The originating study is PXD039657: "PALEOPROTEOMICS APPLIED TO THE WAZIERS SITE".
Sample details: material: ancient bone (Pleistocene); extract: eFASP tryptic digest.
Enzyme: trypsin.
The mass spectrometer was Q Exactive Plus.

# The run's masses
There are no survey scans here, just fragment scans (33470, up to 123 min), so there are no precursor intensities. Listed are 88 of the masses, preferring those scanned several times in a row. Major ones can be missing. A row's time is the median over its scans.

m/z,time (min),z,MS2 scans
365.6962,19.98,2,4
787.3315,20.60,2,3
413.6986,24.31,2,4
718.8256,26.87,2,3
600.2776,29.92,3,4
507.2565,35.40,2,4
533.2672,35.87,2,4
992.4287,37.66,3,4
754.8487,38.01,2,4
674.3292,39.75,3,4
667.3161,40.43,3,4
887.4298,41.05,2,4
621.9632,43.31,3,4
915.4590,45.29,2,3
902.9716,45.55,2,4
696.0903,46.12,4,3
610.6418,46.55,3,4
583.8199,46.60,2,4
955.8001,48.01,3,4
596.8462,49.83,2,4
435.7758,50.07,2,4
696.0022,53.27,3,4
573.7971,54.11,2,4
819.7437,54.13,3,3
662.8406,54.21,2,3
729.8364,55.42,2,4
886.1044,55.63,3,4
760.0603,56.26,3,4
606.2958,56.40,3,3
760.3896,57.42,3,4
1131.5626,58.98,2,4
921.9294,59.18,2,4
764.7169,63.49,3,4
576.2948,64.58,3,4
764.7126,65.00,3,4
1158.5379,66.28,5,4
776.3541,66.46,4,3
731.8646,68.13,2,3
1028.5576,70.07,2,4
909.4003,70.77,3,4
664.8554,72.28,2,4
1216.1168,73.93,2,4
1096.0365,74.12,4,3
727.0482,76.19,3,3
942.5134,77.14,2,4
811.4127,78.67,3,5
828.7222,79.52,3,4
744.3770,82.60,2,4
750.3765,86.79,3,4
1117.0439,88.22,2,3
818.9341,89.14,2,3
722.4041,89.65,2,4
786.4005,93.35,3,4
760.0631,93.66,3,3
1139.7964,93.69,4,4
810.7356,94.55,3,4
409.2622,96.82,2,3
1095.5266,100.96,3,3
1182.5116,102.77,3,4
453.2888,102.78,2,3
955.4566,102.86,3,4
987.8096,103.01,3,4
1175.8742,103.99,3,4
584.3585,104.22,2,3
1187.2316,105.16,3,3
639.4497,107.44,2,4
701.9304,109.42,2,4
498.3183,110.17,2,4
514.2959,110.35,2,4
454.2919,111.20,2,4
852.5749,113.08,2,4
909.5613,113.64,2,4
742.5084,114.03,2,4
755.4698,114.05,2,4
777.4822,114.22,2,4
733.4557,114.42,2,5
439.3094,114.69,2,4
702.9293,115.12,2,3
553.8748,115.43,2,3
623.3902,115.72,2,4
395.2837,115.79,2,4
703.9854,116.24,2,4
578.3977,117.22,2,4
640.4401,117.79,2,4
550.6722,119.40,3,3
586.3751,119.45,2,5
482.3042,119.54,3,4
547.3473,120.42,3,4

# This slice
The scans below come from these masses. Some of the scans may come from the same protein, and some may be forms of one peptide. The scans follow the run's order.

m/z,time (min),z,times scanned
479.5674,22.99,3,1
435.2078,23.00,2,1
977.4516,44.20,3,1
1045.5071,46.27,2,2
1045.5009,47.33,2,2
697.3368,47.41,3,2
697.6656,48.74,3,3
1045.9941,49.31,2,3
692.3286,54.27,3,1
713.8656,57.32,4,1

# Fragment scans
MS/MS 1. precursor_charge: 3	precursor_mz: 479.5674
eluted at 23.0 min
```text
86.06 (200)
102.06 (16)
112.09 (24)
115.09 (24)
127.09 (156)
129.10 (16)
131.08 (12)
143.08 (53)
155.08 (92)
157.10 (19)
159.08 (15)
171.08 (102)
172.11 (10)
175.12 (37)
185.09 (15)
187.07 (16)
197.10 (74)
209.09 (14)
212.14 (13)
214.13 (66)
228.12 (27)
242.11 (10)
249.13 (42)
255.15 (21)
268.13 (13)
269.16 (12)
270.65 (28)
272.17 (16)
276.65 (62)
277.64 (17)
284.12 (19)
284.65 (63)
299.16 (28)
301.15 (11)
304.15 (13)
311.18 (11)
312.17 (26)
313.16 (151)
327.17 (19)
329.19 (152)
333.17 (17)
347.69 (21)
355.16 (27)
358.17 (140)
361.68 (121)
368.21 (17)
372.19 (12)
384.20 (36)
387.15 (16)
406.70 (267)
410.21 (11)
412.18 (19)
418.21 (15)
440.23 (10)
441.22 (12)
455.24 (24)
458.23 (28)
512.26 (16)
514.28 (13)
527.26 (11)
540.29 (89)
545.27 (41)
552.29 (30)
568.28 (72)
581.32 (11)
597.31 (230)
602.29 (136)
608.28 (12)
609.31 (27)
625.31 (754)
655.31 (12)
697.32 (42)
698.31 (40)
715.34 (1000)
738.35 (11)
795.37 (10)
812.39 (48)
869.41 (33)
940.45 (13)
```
Top hit: none found

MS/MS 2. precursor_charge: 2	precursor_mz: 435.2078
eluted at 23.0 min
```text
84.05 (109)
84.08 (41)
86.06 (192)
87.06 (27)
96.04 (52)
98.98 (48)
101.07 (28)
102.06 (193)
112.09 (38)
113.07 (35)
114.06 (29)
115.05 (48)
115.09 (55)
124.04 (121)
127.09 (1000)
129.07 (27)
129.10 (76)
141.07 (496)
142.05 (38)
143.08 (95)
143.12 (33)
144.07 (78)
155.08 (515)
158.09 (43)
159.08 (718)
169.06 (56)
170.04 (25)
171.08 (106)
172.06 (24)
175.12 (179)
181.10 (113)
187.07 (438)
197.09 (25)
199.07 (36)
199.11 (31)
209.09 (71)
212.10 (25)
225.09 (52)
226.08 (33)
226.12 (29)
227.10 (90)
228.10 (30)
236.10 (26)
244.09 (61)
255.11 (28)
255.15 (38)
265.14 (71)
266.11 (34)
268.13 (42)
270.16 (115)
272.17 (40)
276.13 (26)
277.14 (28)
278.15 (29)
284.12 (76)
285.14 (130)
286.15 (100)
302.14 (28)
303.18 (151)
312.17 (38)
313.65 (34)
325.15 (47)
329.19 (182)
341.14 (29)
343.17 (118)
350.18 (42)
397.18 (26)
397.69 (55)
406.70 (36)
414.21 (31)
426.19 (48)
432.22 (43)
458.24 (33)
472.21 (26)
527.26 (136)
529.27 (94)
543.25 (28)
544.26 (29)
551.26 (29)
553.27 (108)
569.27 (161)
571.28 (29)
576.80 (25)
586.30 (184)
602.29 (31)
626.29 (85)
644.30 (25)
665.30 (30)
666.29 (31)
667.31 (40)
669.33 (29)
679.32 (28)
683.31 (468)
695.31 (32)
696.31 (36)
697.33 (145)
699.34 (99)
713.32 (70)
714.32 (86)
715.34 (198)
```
Top hit: unassigned

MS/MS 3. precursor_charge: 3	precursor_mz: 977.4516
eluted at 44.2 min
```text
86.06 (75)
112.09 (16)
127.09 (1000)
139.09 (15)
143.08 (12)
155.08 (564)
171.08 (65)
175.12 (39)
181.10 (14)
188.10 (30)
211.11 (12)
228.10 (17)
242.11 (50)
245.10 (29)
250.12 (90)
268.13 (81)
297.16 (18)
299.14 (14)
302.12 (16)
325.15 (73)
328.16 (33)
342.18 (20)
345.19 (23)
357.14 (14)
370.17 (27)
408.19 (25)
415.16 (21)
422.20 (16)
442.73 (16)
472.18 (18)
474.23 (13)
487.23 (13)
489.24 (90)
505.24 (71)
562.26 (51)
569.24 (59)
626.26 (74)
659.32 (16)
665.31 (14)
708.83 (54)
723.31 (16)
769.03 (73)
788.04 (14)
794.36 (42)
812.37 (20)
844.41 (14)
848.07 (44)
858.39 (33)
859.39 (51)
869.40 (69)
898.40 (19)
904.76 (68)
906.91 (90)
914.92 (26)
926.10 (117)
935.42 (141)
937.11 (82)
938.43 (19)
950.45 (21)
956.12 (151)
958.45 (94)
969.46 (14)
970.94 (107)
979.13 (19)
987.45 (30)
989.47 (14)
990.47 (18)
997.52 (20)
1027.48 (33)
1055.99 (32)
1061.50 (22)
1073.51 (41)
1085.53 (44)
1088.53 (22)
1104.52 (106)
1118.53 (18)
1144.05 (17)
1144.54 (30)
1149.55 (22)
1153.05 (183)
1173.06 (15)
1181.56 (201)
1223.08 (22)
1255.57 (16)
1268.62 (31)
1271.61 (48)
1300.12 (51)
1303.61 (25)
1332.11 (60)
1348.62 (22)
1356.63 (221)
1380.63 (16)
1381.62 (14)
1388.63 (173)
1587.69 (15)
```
Top hit: GPP[+15.9949]GP[+15.9949]MGPPGLAGPP[+15.9949]GESGREGSPGAEGSP[+15.9949]GR (very weak, 35%) or GPP[+15.9949]GPM[+15.9949]GPPGLAGPP[+15.9949]GESGREGSPGAEGSP[+15.9949]GR (very weak, 35%)
Localization is not certain.
From: Collagen alpha-1(I) chain (COL1A1, A0A250Y7T0, Castor canadensis), if the peptide is right
Peak identities (best match): y1 (175.12); y3 (345.19); y5 (489.24); y9^2+ (422.20); y11 (987.45); y14^2+ (665.31); y15^2+ (708.83); y18^2+ (858.39); y19^2+ (906.91); y20^2+ (935.42); y21^2+ (970.94); y22^2+ (1027.48); y23^2+ (1055.99); y24^2+ (1104.52); y25^2+ (1153.05); y26^2+ (1181.56); y28^2+ (1303.61); y29^2+ (1332.11); y30^2+ (1388.63); y30^3+ (926.10); y31^3+ (958.45); b2 (155.08); b3 (268.13); b4 (325.15); b6 (569.24); b7 (626.26); b8 (723.31); b11 (990.47); b13 (1118.53); y3-NH3 (328.16); y13-NH3 (1255.57); y19-NH3^2+ (898.40); y25-H2O^2+ (1144.05); y25-NH3^2+ (1144.54); b3-H2O (250.12); a2 (127.09); a4 (297.16); int. P[+15.9949]G-CO (143.08); int. P[+15.9949]G (171.08); int. PP[+15.9949] (211.11); int. GSP (242.11); int. P[+15.9949]M (245.10); int. GSPG (299.14); int. GP[+15.9949]M (302.12); int. P[+15.9949]GP[+15.9949]M (415.16); immonium R-NH3 (112.09)

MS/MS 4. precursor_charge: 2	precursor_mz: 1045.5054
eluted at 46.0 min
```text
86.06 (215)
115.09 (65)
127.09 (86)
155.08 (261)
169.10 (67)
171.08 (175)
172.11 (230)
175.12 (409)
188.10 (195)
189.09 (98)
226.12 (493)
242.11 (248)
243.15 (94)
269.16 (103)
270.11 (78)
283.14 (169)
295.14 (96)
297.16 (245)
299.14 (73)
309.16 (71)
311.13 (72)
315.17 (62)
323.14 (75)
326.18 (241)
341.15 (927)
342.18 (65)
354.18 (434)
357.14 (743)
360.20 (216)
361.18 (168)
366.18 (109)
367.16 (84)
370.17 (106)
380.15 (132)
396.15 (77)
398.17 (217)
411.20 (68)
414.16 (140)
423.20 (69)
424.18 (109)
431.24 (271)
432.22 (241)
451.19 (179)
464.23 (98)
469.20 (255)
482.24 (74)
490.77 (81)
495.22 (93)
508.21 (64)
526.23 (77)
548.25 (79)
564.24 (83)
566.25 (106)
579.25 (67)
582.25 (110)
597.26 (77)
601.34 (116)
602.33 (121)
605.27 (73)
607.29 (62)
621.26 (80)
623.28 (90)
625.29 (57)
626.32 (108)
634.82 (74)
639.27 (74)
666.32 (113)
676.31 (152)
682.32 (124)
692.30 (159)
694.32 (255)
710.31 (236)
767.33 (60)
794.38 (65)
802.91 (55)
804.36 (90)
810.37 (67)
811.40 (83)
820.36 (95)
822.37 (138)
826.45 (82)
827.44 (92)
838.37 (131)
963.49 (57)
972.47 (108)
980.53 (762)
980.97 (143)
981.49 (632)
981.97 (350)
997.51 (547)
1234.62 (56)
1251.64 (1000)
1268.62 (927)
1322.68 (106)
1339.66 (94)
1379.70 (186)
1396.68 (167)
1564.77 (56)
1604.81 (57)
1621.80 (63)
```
Top hit: GSPGSDGPAGAPGTPGPQGIAGQR isolated at M+1 (moderate, 80%)
From: Collagen alpha-1(I) chain (COL1A1, A0A250Y7T0, Castor canadensis), if the peptide is right
Peak identities: y1 (175.12); y3 (360.20); y4 (431.24); y6 (601.34); y8 (826.45); y10 (980.53); b3 (242.11); b4 (299.14)

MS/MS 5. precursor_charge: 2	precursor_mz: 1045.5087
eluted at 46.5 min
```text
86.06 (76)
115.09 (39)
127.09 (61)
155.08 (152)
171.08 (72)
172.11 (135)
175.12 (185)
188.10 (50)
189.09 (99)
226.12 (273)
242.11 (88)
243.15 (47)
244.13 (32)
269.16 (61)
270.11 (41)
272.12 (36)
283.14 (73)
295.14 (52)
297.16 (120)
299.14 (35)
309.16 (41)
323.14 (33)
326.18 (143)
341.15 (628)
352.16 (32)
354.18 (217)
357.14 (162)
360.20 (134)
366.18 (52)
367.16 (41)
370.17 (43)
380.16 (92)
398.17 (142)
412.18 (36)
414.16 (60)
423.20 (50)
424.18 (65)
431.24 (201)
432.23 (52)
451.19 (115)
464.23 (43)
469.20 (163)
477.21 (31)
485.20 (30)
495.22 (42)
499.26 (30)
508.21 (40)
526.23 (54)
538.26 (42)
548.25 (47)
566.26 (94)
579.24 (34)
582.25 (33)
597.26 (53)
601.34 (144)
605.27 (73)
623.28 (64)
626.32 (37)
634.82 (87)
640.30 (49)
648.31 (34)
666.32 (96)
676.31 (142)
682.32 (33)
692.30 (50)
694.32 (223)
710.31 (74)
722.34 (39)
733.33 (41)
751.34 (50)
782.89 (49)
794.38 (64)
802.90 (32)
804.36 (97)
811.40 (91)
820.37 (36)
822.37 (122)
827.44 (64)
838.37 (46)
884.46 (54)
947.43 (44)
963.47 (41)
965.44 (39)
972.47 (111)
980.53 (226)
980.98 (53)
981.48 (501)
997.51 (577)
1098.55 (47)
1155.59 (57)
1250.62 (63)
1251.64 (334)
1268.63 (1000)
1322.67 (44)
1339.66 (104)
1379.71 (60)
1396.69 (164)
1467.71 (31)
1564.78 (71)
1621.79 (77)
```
Top hit: GSPGSDGPAGAPGTPGPQGIAGQR isolated at M+1 (weak, 55%) or GSPGSDGPAGAPGTPGPQ[+0.9840]GIAGQR (very weak, 10%)
The 1 Da shift has two readings: isotope or deamidation.
From: Collagen alpha-1(I) chain (COL1A1, A0A250Y7T0, Castor canadensis), if the peptide is right
Peak identities (best match): y1 (175.12); y3 (360.20); y4 (431.24); y6 (601.34); y10 (980.53); b3 (242.11); b4 (299.14)

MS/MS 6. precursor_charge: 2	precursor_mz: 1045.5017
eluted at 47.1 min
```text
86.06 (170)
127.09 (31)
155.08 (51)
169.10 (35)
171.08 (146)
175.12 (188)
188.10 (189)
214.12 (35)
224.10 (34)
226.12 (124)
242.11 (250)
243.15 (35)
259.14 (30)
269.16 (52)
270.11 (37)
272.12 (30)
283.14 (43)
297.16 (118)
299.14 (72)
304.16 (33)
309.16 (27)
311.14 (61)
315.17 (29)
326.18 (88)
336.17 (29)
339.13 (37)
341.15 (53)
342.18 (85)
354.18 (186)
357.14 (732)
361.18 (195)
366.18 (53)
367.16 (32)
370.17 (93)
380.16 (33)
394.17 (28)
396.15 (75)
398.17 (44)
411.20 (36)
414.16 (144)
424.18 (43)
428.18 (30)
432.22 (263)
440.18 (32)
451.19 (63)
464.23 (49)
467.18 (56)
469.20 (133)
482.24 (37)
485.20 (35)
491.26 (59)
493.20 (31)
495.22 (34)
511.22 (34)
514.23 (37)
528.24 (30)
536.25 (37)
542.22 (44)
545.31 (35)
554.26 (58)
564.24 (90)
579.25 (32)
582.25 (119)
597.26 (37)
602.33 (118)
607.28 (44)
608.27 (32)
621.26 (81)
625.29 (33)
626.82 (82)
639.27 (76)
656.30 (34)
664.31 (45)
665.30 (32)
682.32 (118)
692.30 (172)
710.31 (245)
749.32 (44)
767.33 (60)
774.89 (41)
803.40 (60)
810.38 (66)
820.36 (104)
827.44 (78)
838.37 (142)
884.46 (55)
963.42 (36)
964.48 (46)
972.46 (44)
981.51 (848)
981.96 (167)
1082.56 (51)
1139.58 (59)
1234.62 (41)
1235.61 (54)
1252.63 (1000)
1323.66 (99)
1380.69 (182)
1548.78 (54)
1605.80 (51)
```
Top hit: GSPGSDGPAGAPGTPGPQGIAGQ[+0.9840]R (strong, 95%)
From: Collagen alpha-1(I) chain (COL1A1, A0A250Y7T0, Castor canadensis)
Peak identities: y1 (175.12); y2 (304.16); y3 (361.18); y4 (432.22); y5 (545.31); y6 (602.33); y8 (827.44); y9 (884.46); y10 (981.51); y11 (1082.56); y12 (1139.58); b3 (242.11); b4 (299.14); y10-NH3 (964.48); b3-H2O (224.10); a3 (214.12); int. GPA (226.12); int. DGP (270.11); int. GPQ (283.14); int. PAGA (297.16); int. DGPA (341.15); int. PGSD (357.14); int. PGSDG (414.16); int. PGSDGP (511.22)

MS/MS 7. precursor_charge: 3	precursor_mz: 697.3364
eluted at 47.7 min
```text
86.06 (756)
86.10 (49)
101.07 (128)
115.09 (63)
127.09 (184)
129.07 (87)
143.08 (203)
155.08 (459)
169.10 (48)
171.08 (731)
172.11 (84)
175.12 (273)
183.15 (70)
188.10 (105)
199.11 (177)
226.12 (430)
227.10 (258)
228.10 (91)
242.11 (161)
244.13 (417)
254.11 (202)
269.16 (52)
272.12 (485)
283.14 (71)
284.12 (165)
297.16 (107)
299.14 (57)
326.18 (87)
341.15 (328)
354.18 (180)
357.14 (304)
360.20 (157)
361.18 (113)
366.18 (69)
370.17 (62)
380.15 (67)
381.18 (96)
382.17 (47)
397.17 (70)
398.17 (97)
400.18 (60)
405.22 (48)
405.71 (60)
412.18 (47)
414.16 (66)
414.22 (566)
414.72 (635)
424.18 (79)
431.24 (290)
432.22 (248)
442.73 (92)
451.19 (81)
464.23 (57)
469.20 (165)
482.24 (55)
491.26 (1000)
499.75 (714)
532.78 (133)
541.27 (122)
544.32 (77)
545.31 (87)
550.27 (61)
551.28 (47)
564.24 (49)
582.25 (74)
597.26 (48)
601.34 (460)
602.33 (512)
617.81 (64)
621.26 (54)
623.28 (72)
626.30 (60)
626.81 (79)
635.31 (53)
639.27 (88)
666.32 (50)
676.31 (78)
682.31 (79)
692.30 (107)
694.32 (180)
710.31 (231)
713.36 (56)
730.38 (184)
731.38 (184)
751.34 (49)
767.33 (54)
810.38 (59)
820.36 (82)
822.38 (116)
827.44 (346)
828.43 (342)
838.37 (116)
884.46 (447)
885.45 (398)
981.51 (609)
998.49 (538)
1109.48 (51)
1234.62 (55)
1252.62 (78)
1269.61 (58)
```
The same neutral mass as scan 6, at another charge. A modification may sit on another residue here, which would move the fragments between the two sites. Shared peaks include that scan's b3, b4, y1, y8, y9 and y10.
Top hit: GSPGSDGPAGAPGTPGPQ[+0.9840]GIAGQR (moderate, 70%) or GSPGSDGPAGAPGTPGPQGIAGQ[+0.9840]R (very weak, 15%)
Localization is not certain.
From: Collagen alpha-1(I) chain (COL1A1, A0A250Y7T0, Castor canadensis)
Peak identities (best match): y1 (175.12); y3 (360.20); y4 (431.24); y5 (544.32); y6 (601.34); y7 (730.38); y8 (827.44); y8^2+ (414.22); y9 (884.46); y9^2+ (442.73); y10 (981.51); y10^2+ (491.26); b3 (242.11); b4 (299.14); b14 (1109.48); y7-NH3 (713.36); y8-NH3^2+ (405.71); y11-H2O^2+ (532.78); int. GPA (226.12); int. GPAG (283.14); int. GPQ[+0.9840] (284.12); int. PAGA (297.16); int. DGPA (341.15); int. PGSD (357.14); int. PGPQ[+0.9840] (381.18); int. PGSDG (414.16); int. PGPQ[+0.9840]GI (551.28); immonium L/I (86.10); immonium Q (101.07)

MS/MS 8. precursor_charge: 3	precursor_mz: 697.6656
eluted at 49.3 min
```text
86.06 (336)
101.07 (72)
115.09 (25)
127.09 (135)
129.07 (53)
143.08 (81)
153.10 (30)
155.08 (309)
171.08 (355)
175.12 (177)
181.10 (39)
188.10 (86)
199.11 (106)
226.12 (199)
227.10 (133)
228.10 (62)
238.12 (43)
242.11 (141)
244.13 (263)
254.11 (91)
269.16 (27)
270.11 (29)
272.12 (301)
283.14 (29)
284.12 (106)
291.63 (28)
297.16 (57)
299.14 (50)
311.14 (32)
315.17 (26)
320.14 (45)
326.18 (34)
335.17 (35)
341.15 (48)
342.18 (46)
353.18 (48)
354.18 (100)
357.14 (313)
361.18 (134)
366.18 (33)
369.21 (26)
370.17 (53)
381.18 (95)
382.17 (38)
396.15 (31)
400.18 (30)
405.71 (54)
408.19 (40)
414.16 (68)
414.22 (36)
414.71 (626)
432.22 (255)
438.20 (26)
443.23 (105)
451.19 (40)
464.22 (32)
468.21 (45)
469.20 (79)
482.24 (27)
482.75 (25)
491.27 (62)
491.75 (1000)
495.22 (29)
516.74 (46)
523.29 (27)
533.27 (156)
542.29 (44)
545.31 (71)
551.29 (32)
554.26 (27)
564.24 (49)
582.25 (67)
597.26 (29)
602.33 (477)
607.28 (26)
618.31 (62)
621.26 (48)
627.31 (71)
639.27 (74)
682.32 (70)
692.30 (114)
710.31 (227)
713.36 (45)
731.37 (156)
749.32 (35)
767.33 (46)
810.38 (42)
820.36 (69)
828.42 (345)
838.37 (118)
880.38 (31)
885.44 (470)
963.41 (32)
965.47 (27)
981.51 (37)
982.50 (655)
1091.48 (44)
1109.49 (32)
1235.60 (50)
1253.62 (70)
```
Compared with scan 6, the neutral mass is about 0.99 Da heavier. Shared peaks include scan 6's b3, b4, y1, y3, y4, y5 and y6. Moved by the same mass: scan 6's y8 to 828.42, y9 to 885.44, y10 to 982.50.
Top hit: GSPGSDGPAGAPGTPGPQ[+0.9840]GIAGQ[+0.9840]R (very strong, 98%)
From: Collagen alpha-1(I) chain (COL1A1, A0A250Y7T0, Castor canadensis)
Peak identities: y1 (175.12); y3 (361.18); y3^2+ (181.10); y4 (432.22); y5 (545.31); y6 (602.33); y7 (731.37); y8 (828.42); y8^2+ (414.71); y9 (885.44); y9^2+ (443.23); y10 (982.50); y10^2+ (491.75); b3 (242.11); b4 (299.14); b14 (1109.49); y10-NH3 (965.47); y11-H2O^2+ (533.27); b14-H2O (1091.48); int. AG-CO (101.07); int. PG-CO (127.09); int. AG (129.07); int. PG (155.08); int. TP (199.11); int. GPA (226.12); int. PQ[+0.9840] (227.10); int. DGP (270.11); int. GPAG (283.14); int. GPQ[+0.9840] (284.12); int. PAGA (297.16); int. DGPA (341.15); int. PGTP (353.18); int. PGSD (357.14); int. PGPQ[+0.9840] (381.18); int. PGSDG (414.16); int. PGPQ[+0.9840]G (438.20); int. PGPQ[+0.9840]GI (551.29)

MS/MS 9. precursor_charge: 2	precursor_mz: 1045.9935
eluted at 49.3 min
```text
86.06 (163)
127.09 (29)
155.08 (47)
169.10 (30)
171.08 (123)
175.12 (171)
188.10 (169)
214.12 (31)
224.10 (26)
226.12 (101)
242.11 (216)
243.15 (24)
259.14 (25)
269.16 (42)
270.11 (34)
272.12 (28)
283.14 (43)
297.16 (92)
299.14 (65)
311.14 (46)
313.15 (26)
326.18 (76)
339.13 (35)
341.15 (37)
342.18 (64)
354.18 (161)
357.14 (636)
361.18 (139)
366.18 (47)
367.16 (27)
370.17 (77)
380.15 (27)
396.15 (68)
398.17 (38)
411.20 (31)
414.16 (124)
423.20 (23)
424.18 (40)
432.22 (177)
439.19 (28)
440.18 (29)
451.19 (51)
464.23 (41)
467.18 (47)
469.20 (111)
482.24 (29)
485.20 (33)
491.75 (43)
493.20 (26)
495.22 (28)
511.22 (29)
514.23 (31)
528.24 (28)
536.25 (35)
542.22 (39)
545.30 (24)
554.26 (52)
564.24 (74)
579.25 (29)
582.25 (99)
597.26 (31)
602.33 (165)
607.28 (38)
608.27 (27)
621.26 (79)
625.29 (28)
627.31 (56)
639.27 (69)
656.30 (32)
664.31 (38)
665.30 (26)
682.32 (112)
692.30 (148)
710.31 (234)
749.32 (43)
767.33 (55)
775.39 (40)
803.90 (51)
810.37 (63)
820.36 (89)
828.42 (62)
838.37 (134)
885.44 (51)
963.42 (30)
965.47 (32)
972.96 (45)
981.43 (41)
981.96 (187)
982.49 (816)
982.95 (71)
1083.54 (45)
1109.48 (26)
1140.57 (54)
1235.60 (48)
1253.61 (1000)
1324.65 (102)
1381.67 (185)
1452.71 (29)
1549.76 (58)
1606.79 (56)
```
The same neutral mass as scan 8, in a different charge state and at about the same time. Shared peaks include scan 8's y1, y3, y4, y5, y6, y8, y9 and y10.
Top hit: GSPGSDGPAGAPGTPGPQ[+0.9840]GIAGQ[+0.9840]R (strong, 95%)
From: Collagen alpha-1(I) chain (COL1A1, A0A250Y7T0, Castor canadensis)
Peak identities: y1 (175.12); y3 (361.18); y4 (432.22); y5 (545.30); y6 (602.33); y8 (828.42); y9 (885.44); y10 (982.49); y11 (1083.54); y12 (1140.57); b3 (242.11); b4 (299.14); b14 (1109.48); y10-NH3 (965.47); b3-H2O (224.10); a3 (214.12); int. GPA (226.12); int. DGP (270.11); int. GPAG (283.14); int. PAGA (297.16); int. GTPG (313.15); int. DGPA (341.15); int. PGSD (357.14); int. PGSDG (414.16); int. PGSDGP (511.22)

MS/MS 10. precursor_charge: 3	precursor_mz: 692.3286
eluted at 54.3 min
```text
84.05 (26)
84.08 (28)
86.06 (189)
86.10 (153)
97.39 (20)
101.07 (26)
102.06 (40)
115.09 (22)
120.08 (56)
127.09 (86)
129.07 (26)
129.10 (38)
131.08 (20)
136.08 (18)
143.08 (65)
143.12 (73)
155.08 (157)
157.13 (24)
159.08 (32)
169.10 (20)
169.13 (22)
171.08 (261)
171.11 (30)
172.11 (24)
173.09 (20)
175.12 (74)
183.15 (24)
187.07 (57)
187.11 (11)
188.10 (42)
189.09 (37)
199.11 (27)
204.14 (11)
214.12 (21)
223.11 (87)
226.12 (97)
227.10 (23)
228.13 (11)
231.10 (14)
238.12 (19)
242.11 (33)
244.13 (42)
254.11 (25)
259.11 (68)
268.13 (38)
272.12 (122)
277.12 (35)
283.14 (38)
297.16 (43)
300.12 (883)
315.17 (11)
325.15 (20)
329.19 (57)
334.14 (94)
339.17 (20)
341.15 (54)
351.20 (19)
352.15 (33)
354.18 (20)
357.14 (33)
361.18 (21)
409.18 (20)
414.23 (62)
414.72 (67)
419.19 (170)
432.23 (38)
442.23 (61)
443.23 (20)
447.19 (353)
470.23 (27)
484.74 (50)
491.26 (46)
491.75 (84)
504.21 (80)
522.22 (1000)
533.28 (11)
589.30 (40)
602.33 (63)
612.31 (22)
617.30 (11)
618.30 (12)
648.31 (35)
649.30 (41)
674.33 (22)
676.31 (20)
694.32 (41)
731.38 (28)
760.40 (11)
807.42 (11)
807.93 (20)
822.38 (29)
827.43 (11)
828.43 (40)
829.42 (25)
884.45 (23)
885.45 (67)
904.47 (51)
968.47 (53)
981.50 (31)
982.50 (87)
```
Top hit: GSPGADGPAGAPGTPGPQ[+0.9840]GIAGQ[+0.9840]R (moderate, 70%)
From: Collagen type I alpha 1 chain (COL1A1, A0A9L0RB71, Equus caballus), if the peptide is right
Peak identities: y1 (175.12); y3 (361.18); y4 (432.23); y6 (602.33); y7 (731.38); y8 (828.43); y8^2+ (414.72); y9 (885.45); y9^2+ (443.23); y10 (982.50); y10^2+ (491.75); b3 (242.11); y11-H2O^2+ (533.28); a3 (214.12); immonium L/I (86.10)

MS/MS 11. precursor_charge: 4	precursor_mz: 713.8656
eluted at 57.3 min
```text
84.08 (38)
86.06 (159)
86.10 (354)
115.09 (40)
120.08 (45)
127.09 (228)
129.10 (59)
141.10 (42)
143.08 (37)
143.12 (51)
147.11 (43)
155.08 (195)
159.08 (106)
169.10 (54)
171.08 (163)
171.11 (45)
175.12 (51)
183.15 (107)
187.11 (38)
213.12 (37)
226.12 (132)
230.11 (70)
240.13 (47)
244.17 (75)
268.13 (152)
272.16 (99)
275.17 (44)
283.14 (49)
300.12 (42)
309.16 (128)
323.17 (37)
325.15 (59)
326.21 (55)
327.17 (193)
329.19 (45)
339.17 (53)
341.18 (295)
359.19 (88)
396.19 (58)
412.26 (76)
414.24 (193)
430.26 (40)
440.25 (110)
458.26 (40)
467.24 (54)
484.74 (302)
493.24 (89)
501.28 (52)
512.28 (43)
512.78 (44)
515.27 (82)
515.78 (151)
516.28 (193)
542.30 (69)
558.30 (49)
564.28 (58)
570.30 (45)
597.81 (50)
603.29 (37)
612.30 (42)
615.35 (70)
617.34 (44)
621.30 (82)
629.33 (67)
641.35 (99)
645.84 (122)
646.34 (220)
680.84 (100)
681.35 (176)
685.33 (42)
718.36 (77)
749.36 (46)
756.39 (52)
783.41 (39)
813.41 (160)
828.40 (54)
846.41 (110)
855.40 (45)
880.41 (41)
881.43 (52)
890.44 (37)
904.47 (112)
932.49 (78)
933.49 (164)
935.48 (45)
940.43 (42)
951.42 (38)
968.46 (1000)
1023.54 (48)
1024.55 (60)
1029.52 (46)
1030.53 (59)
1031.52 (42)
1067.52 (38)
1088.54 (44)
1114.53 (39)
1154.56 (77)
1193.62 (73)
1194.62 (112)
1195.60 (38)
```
Top hit: GLTGPIGPPGPAGAPGDKGETGPSGPAGPTGAR isolated at M+1 (moderate, 75%)
From: Collagen type I alpha 1 chain (COL1A1, A0A9L0RB71, Equus caballus), if the peptide is right
Peak identities: y1 (175.12); y5 (501.28); y6 (558.30); y7 (629.33); y9 (783.41); y20^2+ (890.44); b2 (171.11); b3 (272.16); y19-NH3^2+ (846.41); y20-H2O^2+ (881.43); a2 (143.12); a3 (244.17); immonium K-NH3 (84.08); immonium L/I (86.10)

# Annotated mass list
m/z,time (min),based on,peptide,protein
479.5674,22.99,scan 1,unlabelled,-
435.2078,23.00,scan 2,unlabelled,-
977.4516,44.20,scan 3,GPP[+15.9949]GP[+15.9949]MGPPGLAGPP[+15.9949]GESGREGSPGAEGSP[+15.9949]GR (only a guess),"COL1A1, if the peptide is right"
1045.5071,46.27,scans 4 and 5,GSPGSDGPAGAPGTPGPQGIAGQR isolated at M+1 (uncertain),"COL1A1, if the peptide is right"
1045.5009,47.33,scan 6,GSPGSDGPAGAPGTPGPQGIAGQ[+0.9840]R,COL1A1
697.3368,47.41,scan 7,GSPGSDGPAGAPGTPGPQ[+0.9840]GIAGQR (site uncertain),COL1A1
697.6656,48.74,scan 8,GSPGSDGPAGAPGTPGPQ[+0.9840]GIAGQ[+0.9840]R,COL1A1
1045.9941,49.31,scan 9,GSPGSDGPAGAPGTPGPQ[+0.9840]GIAGQ[+0.9840]R,COL1A1
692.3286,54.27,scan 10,GSPGADGPAGAPGTPGPQ[+0.9840]GIAGQ[+0.9840]R (uncertain),"COL1A1, if the peptide is right"
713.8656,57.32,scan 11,GLTGPIGPPGPAGAPGDKGETGPSGPAGPTGAR isolated at M+1 (uncertain),"COL1A1, if the peptide is right"